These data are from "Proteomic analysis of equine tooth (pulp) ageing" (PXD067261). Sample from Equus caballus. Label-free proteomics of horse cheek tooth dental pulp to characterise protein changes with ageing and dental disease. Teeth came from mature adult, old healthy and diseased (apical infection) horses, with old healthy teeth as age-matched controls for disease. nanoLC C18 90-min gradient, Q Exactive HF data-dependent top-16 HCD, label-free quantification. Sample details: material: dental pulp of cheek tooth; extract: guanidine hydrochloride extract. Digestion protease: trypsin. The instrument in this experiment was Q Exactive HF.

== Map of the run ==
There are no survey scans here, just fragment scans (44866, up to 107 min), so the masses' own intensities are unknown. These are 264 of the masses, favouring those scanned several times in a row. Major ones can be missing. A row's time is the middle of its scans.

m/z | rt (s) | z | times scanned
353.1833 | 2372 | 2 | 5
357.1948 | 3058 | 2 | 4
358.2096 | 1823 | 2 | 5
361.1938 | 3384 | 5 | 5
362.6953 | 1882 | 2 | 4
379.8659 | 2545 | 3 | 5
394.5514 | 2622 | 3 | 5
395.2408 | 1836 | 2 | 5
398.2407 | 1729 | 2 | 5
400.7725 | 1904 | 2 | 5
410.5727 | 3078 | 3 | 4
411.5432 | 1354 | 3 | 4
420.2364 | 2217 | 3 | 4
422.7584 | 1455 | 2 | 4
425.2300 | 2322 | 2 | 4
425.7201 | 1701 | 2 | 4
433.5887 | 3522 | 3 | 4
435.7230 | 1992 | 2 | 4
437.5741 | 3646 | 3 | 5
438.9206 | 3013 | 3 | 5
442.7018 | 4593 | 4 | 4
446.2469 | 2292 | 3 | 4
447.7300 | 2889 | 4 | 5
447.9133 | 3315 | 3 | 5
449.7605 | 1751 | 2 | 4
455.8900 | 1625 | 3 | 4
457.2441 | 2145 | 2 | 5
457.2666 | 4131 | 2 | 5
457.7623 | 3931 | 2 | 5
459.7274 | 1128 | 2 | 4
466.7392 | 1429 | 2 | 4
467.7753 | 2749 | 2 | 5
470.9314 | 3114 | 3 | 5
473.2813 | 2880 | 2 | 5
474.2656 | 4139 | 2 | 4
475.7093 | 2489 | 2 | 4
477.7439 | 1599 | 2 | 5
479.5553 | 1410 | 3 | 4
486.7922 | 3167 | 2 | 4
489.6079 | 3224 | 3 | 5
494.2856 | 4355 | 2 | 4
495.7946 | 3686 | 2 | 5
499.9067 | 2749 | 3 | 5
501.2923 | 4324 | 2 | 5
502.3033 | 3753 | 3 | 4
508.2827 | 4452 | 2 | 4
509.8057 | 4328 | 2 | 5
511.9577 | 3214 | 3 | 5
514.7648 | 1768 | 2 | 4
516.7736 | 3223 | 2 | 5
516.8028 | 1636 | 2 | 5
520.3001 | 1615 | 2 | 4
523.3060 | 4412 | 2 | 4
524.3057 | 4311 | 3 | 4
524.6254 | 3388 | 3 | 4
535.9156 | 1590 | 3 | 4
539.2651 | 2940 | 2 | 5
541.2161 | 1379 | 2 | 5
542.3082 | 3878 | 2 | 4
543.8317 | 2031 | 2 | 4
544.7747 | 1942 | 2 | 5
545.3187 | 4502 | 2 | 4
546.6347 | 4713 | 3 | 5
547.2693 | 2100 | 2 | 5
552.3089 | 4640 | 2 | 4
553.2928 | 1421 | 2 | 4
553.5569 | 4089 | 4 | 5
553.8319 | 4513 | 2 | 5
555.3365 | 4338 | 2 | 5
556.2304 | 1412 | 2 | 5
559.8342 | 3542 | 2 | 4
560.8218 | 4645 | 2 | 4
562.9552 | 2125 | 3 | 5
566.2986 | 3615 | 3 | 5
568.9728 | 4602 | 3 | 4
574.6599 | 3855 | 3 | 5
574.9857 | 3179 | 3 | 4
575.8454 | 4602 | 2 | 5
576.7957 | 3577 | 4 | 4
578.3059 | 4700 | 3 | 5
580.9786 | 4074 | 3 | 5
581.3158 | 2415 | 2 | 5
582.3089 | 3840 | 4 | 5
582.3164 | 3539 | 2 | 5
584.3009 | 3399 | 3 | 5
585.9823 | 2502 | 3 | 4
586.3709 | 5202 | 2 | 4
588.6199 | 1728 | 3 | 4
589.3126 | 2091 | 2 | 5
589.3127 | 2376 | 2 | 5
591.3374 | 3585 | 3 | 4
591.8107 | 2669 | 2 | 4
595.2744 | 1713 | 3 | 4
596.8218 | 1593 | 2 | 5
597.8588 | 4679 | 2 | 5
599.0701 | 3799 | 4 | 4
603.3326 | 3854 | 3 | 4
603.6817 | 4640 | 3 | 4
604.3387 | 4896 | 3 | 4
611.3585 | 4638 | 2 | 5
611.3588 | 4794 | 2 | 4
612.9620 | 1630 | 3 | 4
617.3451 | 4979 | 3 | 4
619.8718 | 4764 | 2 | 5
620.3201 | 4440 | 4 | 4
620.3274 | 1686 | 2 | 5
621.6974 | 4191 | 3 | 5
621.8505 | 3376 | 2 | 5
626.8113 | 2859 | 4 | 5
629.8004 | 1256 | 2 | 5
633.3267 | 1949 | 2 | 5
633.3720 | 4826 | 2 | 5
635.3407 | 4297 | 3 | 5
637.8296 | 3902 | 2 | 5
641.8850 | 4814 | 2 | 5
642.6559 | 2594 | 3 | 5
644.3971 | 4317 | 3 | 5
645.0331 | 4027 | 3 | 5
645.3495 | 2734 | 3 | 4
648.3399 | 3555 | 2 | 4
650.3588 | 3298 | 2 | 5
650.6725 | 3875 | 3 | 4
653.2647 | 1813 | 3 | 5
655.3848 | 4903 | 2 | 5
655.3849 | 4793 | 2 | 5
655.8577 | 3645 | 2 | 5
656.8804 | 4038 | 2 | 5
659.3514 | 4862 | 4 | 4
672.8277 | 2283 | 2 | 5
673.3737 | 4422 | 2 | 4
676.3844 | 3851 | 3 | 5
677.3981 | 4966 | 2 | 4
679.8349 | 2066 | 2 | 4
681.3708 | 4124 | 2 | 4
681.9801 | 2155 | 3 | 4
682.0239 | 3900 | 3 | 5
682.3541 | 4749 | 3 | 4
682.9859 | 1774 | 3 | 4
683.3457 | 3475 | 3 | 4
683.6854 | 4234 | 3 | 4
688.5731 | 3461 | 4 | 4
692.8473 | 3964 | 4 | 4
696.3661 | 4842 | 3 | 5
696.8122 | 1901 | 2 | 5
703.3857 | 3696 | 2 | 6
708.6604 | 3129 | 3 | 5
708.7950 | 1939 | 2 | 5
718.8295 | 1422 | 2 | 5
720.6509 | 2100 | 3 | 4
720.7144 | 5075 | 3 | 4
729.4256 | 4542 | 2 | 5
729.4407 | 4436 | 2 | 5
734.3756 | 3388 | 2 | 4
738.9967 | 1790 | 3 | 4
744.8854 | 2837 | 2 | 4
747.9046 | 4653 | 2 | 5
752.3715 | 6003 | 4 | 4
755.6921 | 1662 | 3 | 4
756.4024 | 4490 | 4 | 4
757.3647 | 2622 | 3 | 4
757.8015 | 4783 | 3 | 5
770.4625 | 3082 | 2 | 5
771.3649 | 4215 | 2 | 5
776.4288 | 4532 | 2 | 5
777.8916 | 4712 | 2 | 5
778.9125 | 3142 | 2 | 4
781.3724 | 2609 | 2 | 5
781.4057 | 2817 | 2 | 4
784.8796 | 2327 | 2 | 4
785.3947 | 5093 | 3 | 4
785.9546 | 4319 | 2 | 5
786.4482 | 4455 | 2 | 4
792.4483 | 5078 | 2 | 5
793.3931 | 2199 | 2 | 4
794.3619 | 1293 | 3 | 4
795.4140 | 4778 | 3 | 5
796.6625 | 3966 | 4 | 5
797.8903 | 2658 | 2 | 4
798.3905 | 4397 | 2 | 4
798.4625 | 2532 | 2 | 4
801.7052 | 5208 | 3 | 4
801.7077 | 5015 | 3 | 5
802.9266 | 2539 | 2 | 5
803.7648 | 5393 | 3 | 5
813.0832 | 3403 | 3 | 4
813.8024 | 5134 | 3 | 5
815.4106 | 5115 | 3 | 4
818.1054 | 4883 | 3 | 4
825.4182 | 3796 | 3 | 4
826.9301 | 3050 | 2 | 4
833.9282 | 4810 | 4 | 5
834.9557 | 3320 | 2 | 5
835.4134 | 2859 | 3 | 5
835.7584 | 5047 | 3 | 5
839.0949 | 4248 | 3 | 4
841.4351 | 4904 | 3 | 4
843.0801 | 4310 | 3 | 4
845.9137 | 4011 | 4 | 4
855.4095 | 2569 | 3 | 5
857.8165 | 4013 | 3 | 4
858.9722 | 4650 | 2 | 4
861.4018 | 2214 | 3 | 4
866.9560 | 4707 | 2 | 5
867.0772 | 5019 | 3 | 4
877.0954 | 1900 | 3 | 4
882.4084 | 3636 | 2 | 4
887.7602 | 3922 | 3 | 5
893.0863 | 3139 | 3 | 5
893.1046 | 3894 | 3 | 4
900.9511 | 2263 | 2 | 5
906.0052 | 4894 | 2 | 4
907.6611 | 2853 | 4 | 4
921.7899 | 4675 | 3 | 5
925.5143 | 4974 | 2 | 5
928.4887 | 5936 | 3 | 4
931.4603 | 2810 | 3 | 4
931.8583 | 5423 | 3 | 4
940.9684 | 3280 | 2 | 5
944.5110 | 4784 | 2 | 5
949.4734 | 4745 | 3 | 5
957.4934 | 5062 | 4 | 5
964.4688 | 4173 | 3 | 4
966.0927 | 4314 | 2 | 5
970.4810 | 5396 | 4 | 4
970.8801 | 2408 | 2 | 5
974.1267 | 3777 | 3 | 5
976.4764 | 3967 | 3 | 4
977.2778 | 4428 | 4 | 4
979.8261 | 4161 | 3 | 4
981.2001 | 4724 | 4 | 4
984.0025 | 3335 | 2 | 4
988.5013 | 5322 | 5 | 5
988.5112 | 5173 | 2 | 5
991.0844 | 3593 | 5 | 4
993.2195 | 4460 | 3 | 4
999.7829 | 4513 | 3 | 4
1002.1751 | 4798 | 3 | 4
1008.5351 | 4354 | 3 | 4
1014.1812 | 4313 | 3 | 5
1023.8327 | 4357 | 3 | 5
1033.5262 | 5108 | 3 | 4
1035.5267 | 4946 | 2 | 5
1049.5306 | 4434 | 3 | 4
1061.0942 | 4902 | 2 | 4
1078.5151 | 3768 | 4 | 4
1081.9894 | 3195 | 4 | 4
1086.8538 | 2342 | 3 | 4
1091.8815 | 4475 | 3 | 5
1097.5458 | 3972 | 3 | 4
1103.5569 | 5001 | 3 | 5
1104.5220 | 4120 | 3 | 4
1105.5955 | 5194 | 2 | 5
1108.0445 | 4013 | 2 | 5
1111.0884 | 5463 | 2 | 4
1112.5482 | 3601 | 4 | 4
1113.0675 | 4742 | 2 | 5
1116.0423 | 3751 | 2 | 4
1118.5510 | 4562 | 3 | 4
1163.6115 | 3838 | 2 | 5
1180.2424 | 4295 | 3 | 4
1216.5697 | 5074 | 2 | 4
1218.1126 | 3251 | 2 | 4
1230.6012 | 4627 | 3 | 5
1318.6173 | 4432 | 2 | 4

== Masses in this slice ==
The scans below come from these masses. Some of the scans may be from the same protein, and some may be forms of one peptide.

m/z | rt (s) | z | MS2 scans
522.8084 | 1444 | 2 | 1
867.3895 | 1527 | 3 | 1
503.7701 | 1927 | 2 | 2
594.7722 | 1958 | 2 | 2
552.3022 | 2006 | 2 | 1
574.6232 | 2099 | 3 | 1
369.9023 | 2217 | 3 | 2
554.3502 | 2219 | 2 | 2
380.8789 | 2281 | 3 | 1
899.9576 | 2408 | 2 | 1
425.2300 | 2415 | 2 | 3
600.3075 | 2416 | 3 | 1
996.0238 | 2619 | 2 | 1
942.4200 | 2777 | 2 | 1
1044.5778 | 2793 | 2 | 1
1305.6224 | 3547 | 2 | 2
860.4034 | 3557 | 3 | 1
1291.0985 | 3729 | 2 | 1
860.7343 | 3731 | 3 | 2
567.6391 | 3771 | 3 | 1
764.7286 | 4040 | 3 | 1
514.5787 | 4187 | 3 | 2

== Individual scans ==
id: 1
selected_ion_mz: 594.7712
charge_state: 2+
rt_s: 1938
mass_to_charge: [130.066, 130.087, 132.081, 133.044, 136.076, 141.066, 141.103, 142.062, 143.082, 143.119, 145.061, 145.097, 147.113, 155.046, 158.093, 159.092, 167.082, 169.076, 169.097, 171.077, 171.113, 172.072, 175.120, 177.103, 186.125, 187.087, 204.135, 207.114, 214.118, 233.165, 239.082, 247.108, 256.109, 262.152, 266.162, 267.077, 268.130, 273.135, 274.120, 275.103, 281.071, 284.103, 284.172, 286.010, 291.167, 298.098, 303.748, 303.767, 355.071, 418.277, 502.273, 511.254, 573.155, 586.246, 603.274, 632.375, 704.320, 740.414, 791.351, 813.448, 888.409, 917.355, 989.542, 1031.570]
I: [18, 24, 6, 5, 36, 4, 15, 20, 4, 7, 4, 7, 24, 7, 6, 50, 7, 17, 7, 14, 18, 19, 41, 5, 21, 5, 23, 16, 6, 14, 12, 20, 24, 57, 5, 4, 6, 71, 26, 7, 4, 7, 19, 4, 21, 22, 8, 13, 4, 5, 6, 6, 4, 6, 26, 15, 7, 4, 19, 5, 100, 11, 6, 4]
Best hit: NWPSTPEDSR
Estimated confidence: 0.99
Next best: none found
From: PDZ and LIM domain protein 4 (PDLIM4, F6YAU3)
Ion assignments: 158.093 y1-NH3, 159.092 imm W, 175.120 y1, 262.152 y2, 273.135 a2, 284.103 b2-NH3, 603.274 y5, 704.320 y6, 791.351 y7, 888.409 y8

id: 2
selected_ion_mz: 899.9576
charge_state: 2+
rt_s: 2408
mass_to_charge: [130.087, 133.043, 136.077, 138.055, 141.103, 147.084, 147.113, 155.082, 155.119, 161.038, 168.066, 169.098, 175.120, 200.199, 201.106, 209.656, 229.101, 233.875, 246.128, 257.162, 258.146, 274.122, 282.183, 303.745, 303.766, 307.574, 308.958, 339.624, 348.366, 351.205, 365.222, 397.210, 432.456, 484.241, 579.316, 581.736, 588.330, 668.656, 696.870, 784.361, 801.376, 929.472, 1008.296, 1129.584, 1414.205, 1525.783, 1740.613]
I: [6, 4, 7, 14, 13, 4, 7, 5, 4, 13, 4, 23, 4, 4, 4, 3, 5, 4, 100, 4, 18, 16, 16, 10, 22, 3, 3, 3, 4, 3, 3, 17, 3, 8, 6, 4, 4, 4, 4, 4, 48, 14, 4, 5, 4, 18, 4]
Best hit: C(cam)IPALDSIKPANEDQK
Estimated confidence: 0.90
Next best: none found
From: 60 kDa heat shock protein, mitochondrial (HSPD1, A0A9L0S8L8)
Ion assignments: 130.087 y1-NH3, 133.043 a1, 141.103 int. PA-CO, 147.113 y1, 169.098 int. PA, 246.128 a2, 257.162 y2-H2O, 258.146 y2-NH3, 274.122 b2, 282.183 int. IPA, 397.210 int. PALD, 484.241 int. PALDS, 801.376 y7, 929.472 y8, 1129.584 y10, 1525.783 y14

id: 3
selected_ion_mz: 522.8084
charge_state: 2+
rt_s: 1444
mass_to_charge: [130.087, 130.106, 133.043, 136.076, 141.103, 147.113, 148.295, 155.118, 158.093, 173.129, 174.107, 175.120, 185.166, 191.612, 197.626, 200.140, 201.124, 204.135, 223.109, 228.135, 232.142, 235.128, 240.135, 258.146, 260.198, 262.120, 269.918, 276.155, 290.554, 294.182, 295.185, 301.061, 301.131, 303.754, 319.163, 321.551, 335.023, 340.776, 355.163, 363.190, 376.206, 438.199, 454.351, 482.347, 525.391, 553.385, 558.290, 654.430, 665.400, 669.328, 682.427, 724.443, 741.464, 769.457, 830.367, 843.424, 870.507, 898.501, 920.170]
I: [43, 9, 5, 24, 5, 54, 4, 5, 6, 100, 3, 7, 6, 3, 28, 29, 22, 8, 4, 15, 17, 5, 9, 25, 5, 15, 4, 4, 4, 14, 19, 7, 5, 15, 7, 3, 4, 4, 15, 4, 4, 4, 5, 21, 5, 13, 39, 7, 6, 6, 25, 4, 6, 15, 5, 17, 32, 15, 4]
Best hit: RLVIAESEK
Estimated confidence: 0.99
Next best: none found
From: Nuclear mitotic apparatus protein 1 (NUMA1, A0A5F5PZY4)
Ion assignments: 130.087 y1-NH3, 147.113 y1, 258.146 y2-H2O, 276.155 y2, 363.190 y3, 454.351 a4, 482.347 b4, 525.391 a5, 553.385 b5, 654.430 a6, 665.400 b6-NH3, 682.427 b6, 741.464 a7, 769.457 b7, 870.507 y8-H2O, 898.501 b8

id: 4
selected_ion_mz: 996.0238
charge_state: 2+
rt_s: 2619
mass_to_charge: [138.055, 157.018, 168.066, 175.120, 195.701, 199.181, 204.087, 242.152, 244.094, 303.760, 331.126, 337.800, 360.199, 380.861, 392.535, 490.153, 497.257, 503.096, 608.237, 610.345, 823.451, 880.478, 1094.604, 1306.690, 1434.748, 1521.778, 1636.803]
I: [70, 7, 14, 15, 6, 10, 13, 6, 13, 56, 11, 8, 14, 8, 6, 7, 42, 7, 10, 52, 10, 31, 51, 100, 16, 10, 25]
Best hit: LLQDSGAPDGTLNVIHGQR
Estimated confidence: 0.99
Next best: none found
From: Methylmalonate-semialdehyde/malonate-semialdehyde dehydrogenase [acylating], mitochondrial (ALDH6A1, A0A3Q2KSA1)
Ion assignments: 175.120 y1, 199.181 a2, 242.152 int. LQ, 244.094 int. QD, 331.126 int. QDS, 360.199 y3, 497.257 y4, 610.345 y5, 823.451 y7, 1094.604 y10, 1306.690 y12, 1434.748 y14, 1521.778 y15, 1636.803 y16

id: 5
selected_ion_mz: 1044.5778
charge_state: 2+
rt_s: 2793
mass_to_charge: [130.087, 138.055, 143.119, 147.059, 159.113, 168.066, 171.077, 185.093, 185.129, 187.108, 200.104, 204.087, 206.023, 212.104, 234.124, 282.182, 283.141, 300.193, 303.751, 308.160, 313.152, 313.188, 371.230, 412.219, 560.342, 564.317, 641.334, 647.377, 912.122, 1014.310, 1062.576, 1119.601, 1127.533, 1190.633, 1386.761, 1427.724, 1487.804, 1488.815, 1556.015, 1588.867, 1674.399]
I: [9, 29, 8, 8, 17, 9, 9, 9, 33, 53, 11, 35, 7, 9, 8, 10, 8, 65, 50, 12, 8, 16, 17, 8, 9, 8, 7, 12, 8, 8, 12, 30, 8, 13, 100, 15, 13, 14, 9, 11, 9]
Best hit: SVLAQTTPVAGSQSLSSGVVAK selected as M+1
Estimated confidence: 0.99
Next best: none found
From: Serine/arginine repetitive matrix 2 (SRRM2, A0A5F5PZI8)
Ion assignments: 130.087 y1-NH3, 159.113 a2, 185.129 int. LA, 187.108 b2, 200.104 int. AQ, 282.182 b3-H2O, 300.193 b3, 313.188 int. LAQ, 371.230 b4, 412.219 int. PVAGS, 560.342 y6, 647.377 y7, 1062.576 y11, 1119.601 y12, 1190.633 y13, 1386.761 y15, 1487.804 y16, 1488.815 y16 M+1, 1588.867 y17

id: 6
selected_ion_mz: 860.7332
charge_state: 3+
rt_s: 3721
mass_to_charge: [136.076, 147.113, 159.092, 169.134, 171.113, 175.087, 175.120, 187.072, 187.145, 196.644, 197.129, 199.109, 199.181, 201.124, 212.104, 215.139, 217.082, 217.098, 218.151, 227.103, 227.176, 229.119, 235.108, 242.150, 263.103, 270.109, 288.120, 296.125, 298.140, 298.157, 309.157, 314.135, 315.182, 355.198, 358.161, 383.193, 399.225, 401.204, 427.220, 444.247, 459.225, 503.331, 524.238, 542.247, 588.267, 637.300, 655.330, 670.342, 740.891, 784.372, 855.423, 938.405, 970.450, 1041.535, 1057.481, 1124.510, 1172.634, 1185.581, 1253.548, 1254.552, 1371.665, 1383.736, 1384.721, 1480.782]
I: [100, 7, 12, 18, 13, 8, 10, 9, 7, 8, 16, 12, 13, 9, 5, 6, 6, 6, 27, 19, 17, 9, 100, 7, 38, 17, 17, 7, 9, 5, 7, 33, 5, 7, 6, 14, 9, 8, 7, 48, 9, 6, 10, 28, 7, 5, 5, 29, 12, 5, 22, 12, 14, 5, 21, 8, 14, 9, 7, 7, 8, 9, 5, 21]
Best hit: DFYPTDIDIEWKSN(deam)GQPEPEAK
Estimated confidence: 0.90
Next best: none found
From: Immunoglobulin heavy constant mu (IGHM, A0A5F5PLA4)
Ion assignments: 136.076 imm Y, 147.113 y1, 159.092 imm W, 171.113 int. PT-CO, 199.109 int. PT, 201.124 y2-NH3, 217.082 int. TD, 218.151 y2, 227.103 int. PE, 229.119 int. DI, 235.108 a2, 263.103 b2, 296.125 int. PTD-H2O, 298.140 int. PEA, 314.135 int. PTD, 315.182 int. WK, 358.161 int. DIE, 427.220 y4-NH3, 444.247 y4, 524.238 int. PEPEA, 542.247 int. PTDID, 655.330 int. PTDIDI, 670.342 y6, 855.423 y8, 970.450 y9, 1057.481 y10, 1185.581 y11, 1371.665 y12

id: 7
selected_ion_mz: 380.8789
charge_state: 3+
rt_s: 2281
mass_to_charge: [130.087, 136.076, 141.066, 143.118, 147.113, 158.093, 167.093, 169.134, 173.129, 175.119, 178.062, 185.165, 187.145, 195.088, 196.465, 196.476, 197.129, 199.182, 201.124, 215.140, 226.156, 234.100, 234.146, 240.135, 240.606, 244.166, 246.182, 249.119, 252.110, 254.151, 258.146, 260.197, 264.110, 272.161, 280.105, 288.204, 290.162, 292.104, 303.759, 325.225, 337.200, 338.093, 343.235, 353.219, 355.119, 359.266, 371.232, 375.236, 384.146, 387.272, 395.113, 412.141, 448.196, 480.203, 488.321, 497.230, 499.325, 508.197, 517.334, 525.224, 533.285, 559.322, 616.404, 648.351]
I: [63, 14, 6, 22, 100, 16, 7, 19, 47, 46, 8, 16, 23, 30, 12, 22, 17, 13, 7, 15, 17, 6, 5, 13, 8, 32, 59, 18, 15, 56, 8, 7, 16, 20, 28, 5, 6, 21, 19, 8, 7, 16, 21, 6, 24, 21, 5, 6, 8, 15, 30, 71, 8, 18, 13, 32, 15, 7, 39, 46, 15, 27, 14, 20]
Best hit: C(cam)GHGIVGTIVK
Estimated confidence: 0.99
Next best: none found
From: PDZ and LIM domain protein 4 (PDLIM4, F6YAU3)
Ion assignments: 130.087 y1-NH3, 147.113 y1, 178.062 b3 2+, 240.135 int. VGT-H2O, 246.182 y2, 252.110 int. GHG, 254.151 int. GTI-H2O, 258.146 int. VGT, 272.161 int. GTI, 355.119 b3, 359.266 y3, 371.232 int. IVGT, 384.146 a4, 412.141 b4, 497.230 a5, 499.325 y5-H2O, 517.334 y5, 525.224 b5, 616.404 y6

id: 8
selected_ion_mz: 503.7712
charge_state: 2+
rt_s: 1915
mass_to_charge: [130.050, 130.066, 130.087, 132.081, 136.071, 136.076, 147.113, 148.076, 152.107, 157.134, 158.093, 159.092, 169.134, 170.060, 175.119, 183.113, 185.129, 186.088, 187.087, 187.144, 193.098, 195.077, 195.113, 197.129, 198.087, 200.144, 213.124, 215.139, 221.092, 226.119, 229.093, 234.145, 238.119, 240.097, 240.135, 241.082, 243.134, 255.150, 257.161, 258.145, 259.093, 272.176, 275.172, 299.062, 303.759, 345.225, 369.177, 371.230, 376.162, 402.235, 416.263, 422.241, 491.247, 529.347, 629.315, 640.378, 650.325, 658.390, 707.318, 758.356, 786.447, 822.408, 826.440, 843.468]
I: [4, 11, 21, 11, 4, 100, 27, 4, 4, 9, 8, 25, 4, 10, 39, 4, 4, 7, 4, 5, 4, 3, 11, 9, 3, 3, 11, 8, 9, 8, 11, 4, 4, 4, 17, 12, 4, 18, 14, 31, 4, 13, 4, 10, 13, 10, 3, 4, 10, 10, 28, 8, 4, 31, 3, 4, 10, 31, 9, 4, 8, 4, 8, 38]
Best hit: YGQELAAVR
Estimated confidence: 0.99
Next best: none found
From: Nuclear mitotic apparatus protein 1 (NUMA1, A0A5F5PZY4)
Ion assignments: 136.076 imm Y, 157.134 int. LA-CO, 158.093 y1-NH3, 175.119 y1, 185.129 int. LA, 186.088 int. GQ, 193.098 a2, 215.139 int. EL-CO, 221.092 b2, 243.134 int. EL, 257.161 y2-NH3, 345.225 y3, 416.263 y4, 422.241 y8 2+, 529.347 y5, 640.378 y6-H2O, 658.390 y6, 786.447 y7, 826.440 y8-NH3, 843.468 y8
Likely also present: KELEEEVNNFQK (3+, m/z 502.92): 147.113 y1, 258.145 b2, 275.172 y2, 371.230 b3, 629.315 b5, 650.325 y5, 758.356 b6

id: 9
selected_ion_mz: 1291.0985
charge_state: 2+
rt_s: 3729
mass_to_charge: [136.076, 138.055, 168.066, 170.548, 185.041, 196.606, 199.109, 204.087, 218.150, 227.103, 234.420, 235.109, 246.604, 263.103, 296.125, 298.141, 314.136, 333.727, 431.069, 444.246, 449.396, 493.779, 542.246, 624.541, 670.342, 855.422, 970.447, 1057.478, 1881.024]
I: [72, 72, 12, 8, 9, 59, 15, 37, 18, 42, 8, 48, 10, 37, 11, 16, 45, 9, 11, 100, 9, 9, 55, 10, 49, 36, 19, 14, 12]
Best hit: DFYPTDIDIEWKSN(deam)GQPEPEAK selected as M+1
Estimated confidence: 0.80
Next best: none found
From: Immunoglobulin heavy constant mu (IGHM, A0A5F5PLA4), if the peptide is right
Ion assignments: 136.076 imm Y, 199.109 int. PT, 218.150 y2, 227.103 int. PE, 235.109 a2, 263.103 b2, 296.125 int. PTD-H2O, 298.141 int. PEA, 314.136 int. PTD, 444.246 y4, 542.246 int. PTDID, 670.342 y6, 855.422 y8, 970.447 y9, 1057.478 y10

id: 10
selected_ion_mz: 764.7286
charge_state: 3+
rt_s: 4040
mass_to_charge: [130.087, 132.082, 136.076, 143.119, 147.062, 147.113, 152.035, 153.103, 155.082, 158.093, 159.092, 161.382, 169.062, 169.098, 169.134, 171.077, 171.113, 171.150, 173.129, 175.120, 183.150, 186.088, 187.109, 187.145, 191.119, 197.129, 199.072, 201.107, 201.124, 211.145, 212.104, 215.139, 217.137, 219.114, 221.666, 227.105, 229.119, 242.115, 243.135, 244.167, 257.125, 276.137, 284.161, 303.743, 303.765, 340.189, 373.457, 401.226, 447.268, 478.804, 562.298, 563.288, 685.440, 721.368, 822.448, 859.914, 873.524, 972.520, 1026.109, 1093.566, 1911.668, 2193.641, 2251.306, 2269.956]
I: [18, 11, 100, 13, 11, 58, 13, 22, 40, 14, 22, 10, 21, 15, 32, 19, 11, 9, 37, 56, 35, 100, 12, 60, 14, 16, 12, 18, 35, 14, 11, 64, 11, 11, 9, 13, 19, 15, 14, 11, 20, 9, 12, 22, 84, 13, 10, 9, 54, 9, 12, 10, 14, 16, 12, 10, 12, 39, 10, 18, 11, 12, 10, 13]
Best hit: GQAPLESSLDSLGDVFLDSGRK selected as M+1
Estimated confidence: 0.90
Next best: none found
From: Nuclear mitotic apparatus protein 1 (NUMA1, A0A5F5PZY4)
Ion assignments: 130.087 y1-NH3, 147.113 y1, 158.093 a2, 169.062 b2-NH3, 186.088 b2, 257.125 b3, 340.189 int. PLE, 447.268 y4, 562.298 y5, 822.448 y7, 1093.566 y10

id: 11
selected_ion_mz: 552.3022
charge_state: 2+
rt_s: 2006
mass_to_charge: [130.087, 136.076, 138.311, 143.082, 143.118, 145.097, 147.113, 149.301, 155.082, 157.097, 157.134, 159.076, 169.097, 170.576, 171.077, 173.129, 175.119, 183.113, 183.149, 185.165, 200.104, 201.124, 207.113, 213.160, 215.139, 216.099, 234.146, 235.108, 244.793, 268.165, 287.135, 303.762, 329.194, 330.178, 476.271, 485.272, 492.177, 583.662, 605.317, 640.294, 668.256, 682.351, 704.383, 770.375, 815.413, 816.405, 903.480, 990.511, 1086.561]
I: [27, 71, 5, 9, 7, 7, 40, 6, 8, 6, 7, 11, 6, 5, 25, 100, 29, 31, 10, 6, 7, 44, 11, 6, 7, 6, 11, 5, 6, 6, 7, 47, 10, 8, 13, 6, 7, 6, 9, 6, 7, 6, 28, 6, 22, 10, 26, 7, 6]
Best hit: LSAQVEELSK
Estimated confidence: 0.99
Next best: none found
From: Nuclear mitotic apparatus protein 1 (NUMA1, A0A5F5PZY4)
Ion assignments: 130.087 y1-NH3, 147.113 y1, 159.076 int. SA, 173.129 a2, 183.113 b2-H2O, 200.104 int. AQ, 201.124 b2, 234.146 y2, 287.135 int. SAQ, 476.271 y4, 605.317 y5, 704.383 y6, 815.413 y7-NH3, 903.480 y8, 990.511 y9

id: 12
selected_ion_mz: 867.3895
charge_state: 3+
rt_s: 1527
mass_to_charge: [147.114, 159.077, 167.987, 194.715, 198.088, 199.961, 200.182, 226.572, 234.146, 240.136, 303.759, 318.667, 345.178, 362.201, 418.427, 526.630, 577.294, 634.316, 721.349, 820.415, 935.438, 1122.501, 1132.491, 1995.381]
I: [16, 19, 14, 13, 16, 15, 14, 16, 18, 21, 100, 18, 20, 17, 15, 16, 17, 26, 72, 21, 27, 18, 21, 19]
Best hit: KEEEC(cam)QQSLGTTSGEDVSGSGAQSK selected as M+1
Estimated confidence: 0.90
Next best: none found
From: Nuclear mitotic apparatus protein 1 (NUMA1, A0A5F5PZY4)
Ion assignments: 147.114 y1, 159.077 int. GT, 234.146 y2, 240.136 b2-H2O, 345.178 y3-NH3, 362.201 y3, 577.294 y6, 634.316 y7, 721.349 y8, 820.415 y9, 935.438 y10, 1132.491 b9

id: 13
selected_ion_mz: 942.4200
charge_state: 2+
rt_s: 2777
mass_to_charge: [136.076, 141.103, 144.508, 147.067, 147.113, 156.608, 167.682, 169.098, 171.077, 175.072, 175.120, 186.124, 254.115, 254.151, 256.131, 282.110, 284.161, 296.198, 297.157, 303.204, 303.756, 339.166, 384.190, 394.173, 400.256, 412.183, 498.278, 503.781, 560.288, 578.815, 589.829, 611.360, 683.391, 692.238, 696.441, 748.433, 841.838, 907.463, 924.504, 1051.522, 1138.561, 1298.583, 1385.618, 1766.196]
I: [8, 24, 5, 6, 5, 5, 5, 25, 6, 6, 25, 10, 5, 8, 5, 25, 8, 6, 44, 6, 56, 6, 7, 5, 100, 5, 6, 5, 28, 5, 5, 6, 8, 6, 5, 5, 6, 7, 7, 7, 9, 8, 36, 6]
Best hit: DSPAQSC(cam)SGSFSLC(cam)PGVK
Estimated confidence: 0.99
Next best: none found
From: Serine/arginine repetitive matrix 2 (SRRM2, A0A5F5PZI8)
Ion assignments: 141.103 int. PA-CO, 147.113 y1, 169.098 int. PA, 175.072 a2, 254.151 int. PGV, 256.131 int. SPA, 282.110 b3-H2O, 297.157 int. PAQ, 303.204 y3, 384.190 int. SPAQ, 400.256 y4, 560.288 y5, 907.463 y8, 1051.522 y10, 1138.561 y11, 1298.583 y12, 1385.618 y13

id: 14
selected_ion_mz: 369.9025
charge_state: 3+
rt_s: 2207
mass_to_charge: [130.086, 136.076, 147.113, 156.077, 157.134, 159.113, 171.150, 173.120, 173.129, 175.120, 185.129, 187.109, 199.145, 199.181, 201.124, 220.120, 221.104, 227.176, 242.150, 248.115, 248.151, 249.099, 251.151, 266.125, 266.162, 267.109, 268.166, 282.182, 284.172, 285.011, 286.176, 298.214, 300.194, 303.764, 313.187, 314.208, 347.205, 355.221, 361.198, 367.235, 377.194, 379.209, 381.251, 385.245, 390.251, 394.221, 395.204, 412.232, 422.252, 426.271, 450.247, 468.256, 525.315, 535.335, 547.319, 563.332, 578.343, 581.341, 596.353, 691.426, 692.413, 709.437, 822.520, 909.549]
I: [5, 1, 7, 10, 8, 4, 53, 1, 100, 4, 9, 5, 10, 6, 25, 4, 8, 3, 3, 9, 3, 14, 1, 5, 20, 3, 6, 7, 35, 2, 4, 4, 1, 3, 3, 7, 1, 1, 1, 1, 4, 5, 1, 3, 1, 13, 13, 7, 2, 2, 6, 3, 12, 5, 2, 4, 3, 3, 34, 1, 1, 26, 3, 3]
Best hit: VVSILAIQHK
Estimated confidence: 0.99
Next best: none found
From: Immunoglobulin heavy constant mu (IGHM, A0A5F5PLA4)
Ion assignments: 130.086 y1-NH3, 147.113 y1, 171.150 a2, 199.145 b2, 266.162 y2-H2O, 268.166 b3-H2O, 282.182 int. VSI-H2O, 284.172 y2, 286.176 b3, 298.214 int. ILA, 300.194 int. VSI, 313.187 int. AIQ, 314.208 int. SIL, 355.221 y6 2+, 379.209 int. IQH, 381.251 b4-H2O, 385.245 int. SILA, 394.221 y3-H2O, 395.204 y3-NH3, 412.232 y3, 426.271 int. LAIQ, 450.247 int. AIQH, 525.315 y4, 596.353 y5, 692.413 y6-NH3, 709.437 y6, 822.520 y7, 909.549 y8

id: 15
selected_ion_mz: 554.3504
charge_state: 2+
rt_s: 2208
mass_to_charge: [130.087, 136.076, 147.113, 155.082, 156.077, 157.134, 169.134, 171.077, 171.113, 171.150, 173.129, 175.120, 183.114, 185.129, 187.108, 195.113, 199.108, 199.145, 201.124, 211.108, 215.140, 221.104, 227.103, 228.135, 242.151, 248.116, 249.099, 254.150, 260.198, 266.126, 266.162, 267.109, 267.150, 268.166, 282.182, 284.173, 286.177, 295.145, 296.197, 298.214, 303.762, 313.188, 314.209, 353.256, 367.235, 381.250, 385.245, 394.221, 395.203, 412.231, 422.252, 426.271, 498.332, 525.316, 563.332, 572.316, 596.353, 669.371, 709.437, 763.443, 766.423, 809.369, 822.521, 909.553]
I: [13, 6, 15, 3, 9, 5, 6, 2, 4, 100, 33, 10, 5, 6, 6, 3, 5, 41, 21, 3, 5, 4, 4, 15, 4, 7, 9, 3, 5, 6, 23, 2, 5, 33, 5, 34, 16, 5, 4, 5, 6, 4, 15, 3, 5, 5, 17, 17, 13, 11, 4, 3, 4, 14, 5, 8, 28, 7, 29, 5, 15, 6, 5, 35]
The same neutral mass as scan 14, at another charge and at about the same time. Shared peaks include scan 14's y1, y2, y3, y4, y5, y6, y7 and y8.
Best hit: VVSILAIQHK
Estimated confidence: 0.99
Next best: none found
From: Immunoglobulin heavy constant mu (IGHM, A0A5F5PLA4)
Ion assignments: 130.087 y1-NH3, 147.113 y1, 157.134 int. LA-CO, 171.150 a2, 173.129 int. SI-CO, 183.114 int. SI-H2O, 185.129 int. LA, 187.108 int. VS, 199.145 b2, 201.124 int. SI, 242.151 int. IQ, 266.126 int. QH, 266.162 y2-H2O, 268.166 b3-H2O, 284.173 y2, 286.177 b3, 296.197 int. SIL-H2O, 298.214 int. ILA, 313.188 int. AIQ, 314.209 int. SIL, 381.250 b4-H2O, 385.245 int. SILA, 394.221 y3-H2O, 395.203 y3-NH3, 412.231 y3, 426.271 int. LAIQ, 525.316 y4, 596.353 y5, 709.437 y6, 822.521 y7, 909.553 y8

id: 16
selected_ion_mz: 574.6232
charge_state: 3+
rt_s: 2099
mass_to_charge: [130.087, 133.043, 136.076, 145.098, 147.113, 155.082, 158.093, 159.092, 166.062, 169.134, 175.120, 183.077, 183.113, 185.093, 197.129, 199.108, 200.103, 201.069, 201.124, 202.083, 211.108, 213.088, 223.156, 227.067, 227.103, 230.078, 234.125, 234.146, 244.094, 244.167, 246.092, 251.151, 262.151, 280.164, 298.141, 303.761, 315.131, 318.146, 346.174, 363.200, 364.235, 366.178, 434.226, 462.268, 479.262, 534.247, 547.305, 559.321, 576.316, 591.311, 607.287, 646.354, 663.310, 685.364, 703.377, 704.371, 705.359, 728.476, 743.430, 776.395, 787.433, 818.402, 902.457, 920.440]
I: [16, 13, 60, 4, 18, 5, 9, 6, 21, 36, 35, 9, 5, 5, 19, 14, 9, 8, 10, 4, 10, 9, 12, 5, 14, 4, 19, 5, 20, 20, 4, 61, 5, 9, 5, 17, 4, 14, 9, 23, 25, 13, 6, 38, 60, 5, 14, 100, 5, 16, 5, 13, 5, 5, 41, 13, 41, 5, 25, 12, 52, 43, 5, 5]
Best hit: IHIDPEAQDGSPVTSR
Estimated confidence: 0.99
Next best: none found
From: PDZ and LIM domain protein 4 (PDLIM4, F6YAU3)
Ion assignments: 158.093 y1-NH3, 169.134 int. PV-CO, 175.120 y1, 183.113 int. VT-H2O, 185.093 int. SP, 197.129 int. PV, 199.108 int. PE-CO, 200.103 int. AQ, 201.124 int. VT, 213.088 int. DP, 223.156 a2, 227.103 int. PE, 244.094 int. QD, 251.151 b2, 262.151 y2, 280.164 y5 2+, 298.141 int. PEA, 315.131 int. AQD, 346.174 y3-NH3, 363.200 y3, 364.235 b3, 366.178 int. HID, 462.268 y4, 479.262 b4, 559.321 y5, 576.316 b5, 646.354 y6, 685.364 y7-H2O, 703.377 y7, 705.359 b6, 776.395 b7, 818.402 y8

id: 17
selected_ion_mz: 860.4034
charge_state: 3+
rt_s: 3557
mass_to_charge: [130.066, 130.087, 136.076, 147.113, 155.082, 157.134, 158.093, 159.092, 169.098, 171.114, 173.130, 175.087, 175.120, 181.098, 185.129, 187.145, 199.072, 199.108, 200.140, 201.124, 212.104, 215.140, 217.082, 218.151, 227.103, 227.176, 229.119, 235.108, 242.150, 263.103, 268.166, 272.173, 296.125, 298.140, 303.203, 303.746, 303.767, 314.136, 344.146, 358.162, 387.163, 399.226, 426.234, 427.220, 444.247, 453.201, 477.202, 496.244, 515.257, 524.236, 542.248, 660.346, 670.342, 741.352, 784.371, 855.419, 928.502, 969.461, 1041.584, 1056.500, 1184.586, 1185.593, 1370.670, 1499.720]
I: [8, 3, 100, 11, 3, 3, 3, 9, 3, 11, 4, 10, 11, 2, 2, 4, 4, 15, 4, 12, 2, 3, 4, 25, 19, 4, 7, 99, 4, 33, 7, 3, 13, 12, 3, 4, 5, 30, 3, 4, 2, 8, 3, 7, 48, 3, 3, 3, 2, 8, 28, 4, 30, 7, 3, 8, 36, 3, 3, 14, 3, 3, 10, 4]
Compared with scan 6, this peptide measures about 0.99 Da lighter. Recurring here: scan 6's b2, y1, y2, y4, y6 and y8. Shifted by that mass: scan 6's y9 to 969.461, y10 to 1056.500, y11 to 1184.586, y12 to 1370.670.
Best hit: DFYPTDIDIEWKSNGQPEPEAK
Estimated confidence: 0.99
Next best: none found
From: Immunoglobulin heavy constant mu (IGHM, A0A5F5PLA4)
Ion assignments: 130.087 y1-NH3, 136.076 imm Y, 147.113 y1, 159.092 imm W, 171.114 int. PT-CO, 181.098 int. PT-H2O, 199.072 int. TD-H2O, 199.108 int. PT, 200.140 y2-H2O, 201.124 y2-NH3, 217.082 int. TD, 218.151 y2, 227.103 int. PE, 229.119 int. DI, 235.108 a2, 263.103 b2, 296.125 int. PTD-H2O, 298.140 int. PEA, 314.136 int. PTD, 344.146 int. DID, 358.162 int. DIE, 387.163 int. SNGQ, 426.234 y4-H2O, 427.220 y4-NH3, 444.247 y4, 453.201 int. PEPE, 477.202 int. YPTD, 524.236 int. PEPEA, 542.248 int. PTDID, 670.342 y6, 741.352 y13-H2O 2+, 855.419 y8, 969.461 y9, 1056.500 y10, 1184.586 y11, 1185.593 y11 M+1, 1370.670 y12, 1499.720 y13

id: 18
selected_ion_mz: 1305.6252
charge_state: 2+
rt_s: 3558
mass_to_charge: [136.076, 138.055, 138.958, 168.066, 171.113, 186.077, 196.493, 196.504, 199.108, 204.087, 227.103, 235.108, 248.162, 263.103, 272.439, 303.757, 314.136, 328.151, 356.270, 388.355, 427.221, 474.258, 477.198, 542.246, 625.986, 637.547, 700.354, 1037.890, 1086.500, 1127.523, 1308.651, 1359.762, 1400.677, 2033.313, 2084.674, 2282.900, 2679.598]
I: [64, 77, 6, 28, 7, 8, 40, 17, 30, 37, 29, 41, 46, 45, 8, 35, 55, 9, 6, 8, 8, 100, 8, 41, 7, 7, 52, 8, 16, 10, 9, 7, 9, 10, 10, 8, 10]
Best hit: DFYPTDIDIEWKSNGQPEPETK selected as M+1
Estimated confidence: 0.75
Next best: none found
From: a variant or close relative of Immunoglobulin heavy constant mu (IGHM, A0A5F5PLA4), if the peptide is right
Ion assignments: 136.076 imm Y, 171.113 int. PT-CO, 199.108 int. PT, 227.103 int. PE, 235.108 a2, 248.162 y2, 263.103 b2, 314.136 int. PTD, 328.151 int. PET, 427.221 int. PTDI, 474.258 y4, 477.198 int. YPTD, 542.246 int. PTDID, 700.354 y6, 1086.500 y10, 1400.677 y12

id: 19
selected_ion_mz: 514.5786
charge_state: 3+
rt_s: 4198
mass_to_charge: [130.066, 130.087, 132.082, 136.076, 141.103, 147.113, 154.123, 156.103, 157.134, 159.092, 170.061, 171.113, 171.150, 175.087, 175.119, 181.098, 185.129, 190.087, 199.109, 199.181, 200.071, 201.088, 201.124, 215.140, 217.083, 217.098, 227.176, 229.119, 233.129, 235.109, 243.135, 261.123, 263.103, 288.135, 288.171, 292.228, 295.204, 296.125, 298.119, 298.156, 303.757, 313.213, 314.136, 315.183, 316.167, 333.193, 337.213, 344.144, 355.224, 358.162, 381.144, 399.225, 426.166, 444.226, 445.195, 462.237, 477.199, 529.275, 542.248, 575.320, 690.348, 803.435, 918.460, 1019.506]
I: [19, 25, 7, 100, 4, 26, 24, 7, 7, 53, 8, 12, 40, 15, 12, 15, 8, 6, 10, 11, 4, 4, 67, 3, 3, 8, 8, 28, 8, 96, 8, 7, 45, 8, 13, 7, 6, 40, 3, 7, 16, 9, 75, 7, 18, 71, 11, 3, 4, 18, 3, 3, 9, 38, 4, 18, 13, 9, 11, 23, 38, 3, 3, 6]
Relative to scan 17, this peptide measures about 1037.47 Da lighter. Shared peaks include that scan's b2 and y1. Moved by the same mass: scan 17's y12 to 333.193 (y2 here), y13 to 462.237 (y3 here).
Best hit: DFYPTDIDIEWK
Estimated confidence: 0.99
Next best: none found
From: Immunoglobulin heavy constant mu (IGHM, A0A5F5PLA4)
Ion assignments: 130.087 y1-NH3, 136.076 imm Y, 147.113 y1, 159.092 imm W, 171.113 int. PT-CO, 181.098 int. PT-H2O, 199.109 int. PT, 201.124 int. DI-CO, 215.140 int. IE-CO, 217.083 int. TD, 229.119 int. DI, 233.129 int. YP-CO, 235.109 a2, 243.135 int. IE, 261.123 int. YP, 263.103 b2, 296.125 int. PTD-H2O, 314.136 int. PTD, 315.183 y2-H2O, 316.167 y2-NH3, 333.193 y2, 344.144 int. DID, 358.162 int. DIE, 426.166 b3, 444.226 y3-H2O, 445.195 int. TDID, 462.237 y3, 477.199 int. YPTD, 542.248 int. PTDID, 575.320 y4, 690.348 y5, 803.435 y6, 918.460 y7, 1019.506 y8

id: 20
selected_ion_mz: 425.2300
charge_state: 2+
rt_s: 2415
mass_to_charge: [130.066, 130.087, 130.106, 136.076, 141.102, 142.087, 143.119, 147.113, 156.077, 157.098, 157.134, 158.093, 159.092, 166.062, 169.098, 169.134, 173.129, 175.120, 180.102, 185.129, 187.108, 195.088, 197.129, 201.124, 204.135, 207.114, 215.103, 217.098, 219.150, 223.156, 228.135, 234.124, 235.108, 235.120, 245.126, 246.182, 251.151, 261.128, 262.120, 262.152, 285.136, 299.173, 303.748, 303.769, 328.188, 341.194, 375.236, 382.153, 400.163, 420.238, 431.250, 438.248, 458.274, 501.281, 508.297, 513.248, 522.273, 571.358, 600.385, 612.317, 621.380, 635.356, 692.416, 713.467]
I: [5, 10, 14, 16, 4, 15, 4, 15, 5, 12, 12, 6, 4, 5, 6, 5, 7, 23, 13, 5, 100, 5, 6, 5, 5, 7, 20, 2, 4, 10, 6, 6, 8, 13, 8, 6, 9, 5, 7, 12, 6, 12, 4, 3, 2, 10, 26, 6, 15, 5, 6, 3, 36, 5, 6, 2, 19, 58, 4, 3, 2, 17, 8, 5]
Best hit: DVLM(ox)ISR
Estimated confidence: 0.99
Next best: none found
From: Immunoglobulin heavy constant mu (IGHM, A0A5F5PLA4)
Ion assignments: 158.093 y1-NH3, 175.120 y1, 187.108 a2, 215.103 b2, 245.126 y2-NH3, 262.152 y2, 328.188 b3, 375.236 y3, 458.274 y4-CH4SO, 522.273 y4, 571.358 y5-CH4SO, 635.356 y5

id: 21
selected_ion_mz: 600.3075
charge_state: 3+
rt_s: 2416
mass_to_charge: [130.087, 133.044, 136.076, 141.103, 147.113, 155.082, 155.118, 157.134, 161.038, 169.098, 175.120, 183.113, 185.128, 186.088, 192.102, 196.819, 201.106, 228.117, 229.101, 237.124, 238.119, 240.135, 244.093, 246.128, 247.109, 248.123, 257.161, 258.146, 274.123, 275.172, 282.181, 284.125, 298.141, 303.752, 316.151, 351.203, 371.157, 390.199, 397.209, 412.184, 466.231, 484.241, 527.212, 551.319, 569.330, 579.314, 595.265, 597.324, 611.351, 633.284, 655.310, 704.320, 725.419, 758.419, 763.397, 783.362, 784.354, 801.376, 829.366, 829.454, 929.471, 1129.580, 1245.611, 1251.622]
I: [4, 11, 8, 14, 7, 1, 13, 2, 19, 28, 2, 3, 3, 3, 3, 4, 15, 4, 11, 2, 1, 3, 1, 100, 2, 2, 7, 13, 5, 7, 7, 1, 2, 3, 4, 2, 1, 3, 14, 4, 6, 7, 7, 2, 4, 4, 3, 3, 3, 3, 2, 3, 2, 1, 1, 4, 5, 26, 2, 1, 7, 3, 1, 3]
The same neutral mass as scan 2, in a different charge state and at about the same time. The peaks in common include scan 2's b2, y1, y7, y8 and y10.
Best hit: C(cam)IPALDSIKPANEDQK
Estimated confidence: 0.99
Next best: none found
From: 60 kDa heat shock protein, mitochondrial (HSPD1, A0A9L0S8L8)
Ion assignments: 130.087 y1-NH3, 133.044 a1, 141.103 int. PA-CO, 147.113 y1, 157.134 int. AL-CO, 169.098 int. PA, 185.128 int. AL, 186.088 int. AN, 244.093 int. NE, 246.128 a2, 257.161 y2-H2O, 258.146 y2-NH3, 274.123 b2, 275.172 y2, 282.181 int. IPA, 298.141 int. LDS-H2O, 316.151 int. LDS, 390.199 y3, 397.209 int. PALD, 412.184 int. PANE, 484.241 int. PALDS, 527.212 int. PANED, 597.324 int. PALDSI, 633.284 y5, 704.320 y6, 763.397 y14 2+, 783.362 y7-H2O, 784.354 y7-NH3, 801.376 y7, 929.471 y8, 1129.580 y10

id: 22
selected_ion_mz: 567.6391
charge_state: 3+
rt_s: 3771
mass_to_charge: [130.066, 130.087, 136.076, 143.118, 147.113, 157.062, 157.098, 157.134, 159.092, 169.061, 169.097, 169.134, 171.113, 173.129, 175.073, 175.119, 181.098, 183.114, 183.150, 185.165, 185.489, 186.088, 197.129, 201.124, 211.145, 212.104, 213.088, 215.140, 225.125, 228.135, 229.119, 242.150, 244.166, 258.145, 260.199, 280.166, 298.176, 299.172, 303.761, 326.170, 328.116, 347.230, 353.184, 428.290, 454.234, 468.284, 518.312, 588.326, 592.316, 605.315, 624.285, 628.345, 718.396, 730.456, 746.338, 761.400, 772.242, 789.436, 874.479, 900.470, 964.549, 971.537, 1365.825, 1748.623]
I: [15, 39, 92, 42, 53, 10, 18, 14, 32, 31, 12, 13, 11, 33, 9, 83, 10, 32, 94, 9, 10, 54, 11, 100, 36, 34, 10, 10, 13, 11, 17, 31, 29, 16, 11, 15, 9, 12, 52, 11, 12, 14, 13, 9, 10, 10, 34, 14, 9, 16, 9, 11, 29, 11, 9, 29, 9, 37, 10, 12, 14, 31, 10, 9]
Best hit: GQLQEQVQALEESLK selected as M+1
Estimated confidence: 0.98
Next best: none found
From: Nuclear mitotic apparatus protein 1 (NUMA1, A0A5F5PZY4)
Ion assignments: 130.087 y1-NH3, 147.113 y1, 169.061 b2-NH3, 186.088 b2, 260.199 y2, 299.172 b3, 347.230 y3, 605.315 y5, 718.396 y6, 789.436 y7, 900.470 y8-NH3

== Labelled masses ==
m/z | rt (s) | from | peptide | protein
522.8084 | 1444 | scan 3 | RLVIAESEK | NUMA1
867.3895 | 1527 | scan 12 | KEEEC(cam)QQSLGTTSGEDVSGSGAQSK selected as M+1 | NUMA1
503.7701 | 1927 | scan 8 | YGQELAAVR | NUMA1
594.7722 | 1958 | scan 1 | NWPSTPEDSR | PDLIM4
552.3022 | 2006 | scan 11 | LSAQVEELSK | NUMA1
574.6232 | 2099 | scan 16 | IHIDPEAQDGSPVTSR | PDLIM4
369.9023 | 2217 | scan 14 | VVSILAIQHK | IGHM
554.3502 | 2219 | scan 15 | VVSILAIQHK | IGHM
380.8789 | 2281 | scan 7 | C(cam)GHGIVGTIVK | PDLIM4
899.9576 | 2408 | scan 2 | C(cam)IPALDSIKPANEDQK | HSPD1
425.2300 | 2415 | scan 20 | DVLM(ox)ISR | IGHM
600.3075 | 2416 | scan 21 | C(cam)IPALDSIKPANEDQK | HSPD1
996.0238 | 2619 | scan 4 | LLQDSGAPDGTLNVIHGQR | ALDH6A1
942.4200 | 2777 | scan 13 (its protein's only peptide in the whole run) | DSPAQSC(cam)SGSFSLC(cam)PGVK | SRRM2 (rests on one peptide)
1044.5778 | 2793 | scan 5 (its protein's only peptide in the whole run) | SVLAQTTPVAGSQSLSSGVVAK selected as M+1 | SRRM2 (rests on one peptide)
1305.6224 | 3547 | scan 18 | DFYPTDIDIEWKSNGQPEPETK selected as M+1 (uncertain) | a variant or close relative of IGHM, if the peptide is right
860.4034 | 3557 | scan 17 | DFYPTDIDIEWKSNGQPEPEAK | IGHM
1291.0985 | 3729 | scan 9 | DFYPTDIDIEWKSN(deam)GQPEPEAK selected as M+1 (uncertain) | IGHM, if the peptide is right
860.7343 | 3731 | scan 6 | DFYPTDIDIEWKSN(deam)GQPEPEAK | IGHM
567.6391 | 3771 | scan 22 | GQLQEQVQALEESLK selected as M+1 | NUMA1
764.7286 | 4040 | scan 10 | GQAPLESSLDSLGDVFLDSGRK selected as M+1 | NUMA1
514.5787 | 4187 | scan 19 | DFYPTDIDIEWK | IGHM

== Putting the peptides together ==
- Scans 1, 7 and 16: 3 peptides of PDZ and LIM domain protein 4 (PDLIM4, F6YAU3). These scans cover residues 97-106, 112-127 and 269-279 of its 341 residues.
- Scans 3, 8, 10, 11, 12 and 22: 6 peptides of Nuclear mitotic apparatus protein 1 (NUMA1, A0A5F5PZY4). These scans cover residues 697-711, 1096-1120, 1263-1271, 1486-1494, 1543-1552 and 1775-1796 of its 2147 residues.
- Scans 5 and 13: 2 peptides of Serine/arginine repetitive matrix 2 (SRRM2, A0A5F5PZI8). These scans cover residues 1024-1041 and 2468-2489 of its 2720 residues.
- Scans 6, 14, 15, 17, 19 and 20: 4 peptides of Immunoglobulin heavy constant mu (IGHM, A0A5F5PLA4). These scans cover residues 256-262, 309-318 and 378-399 of its 525 residues. Scans 9 and 18 may belong here too.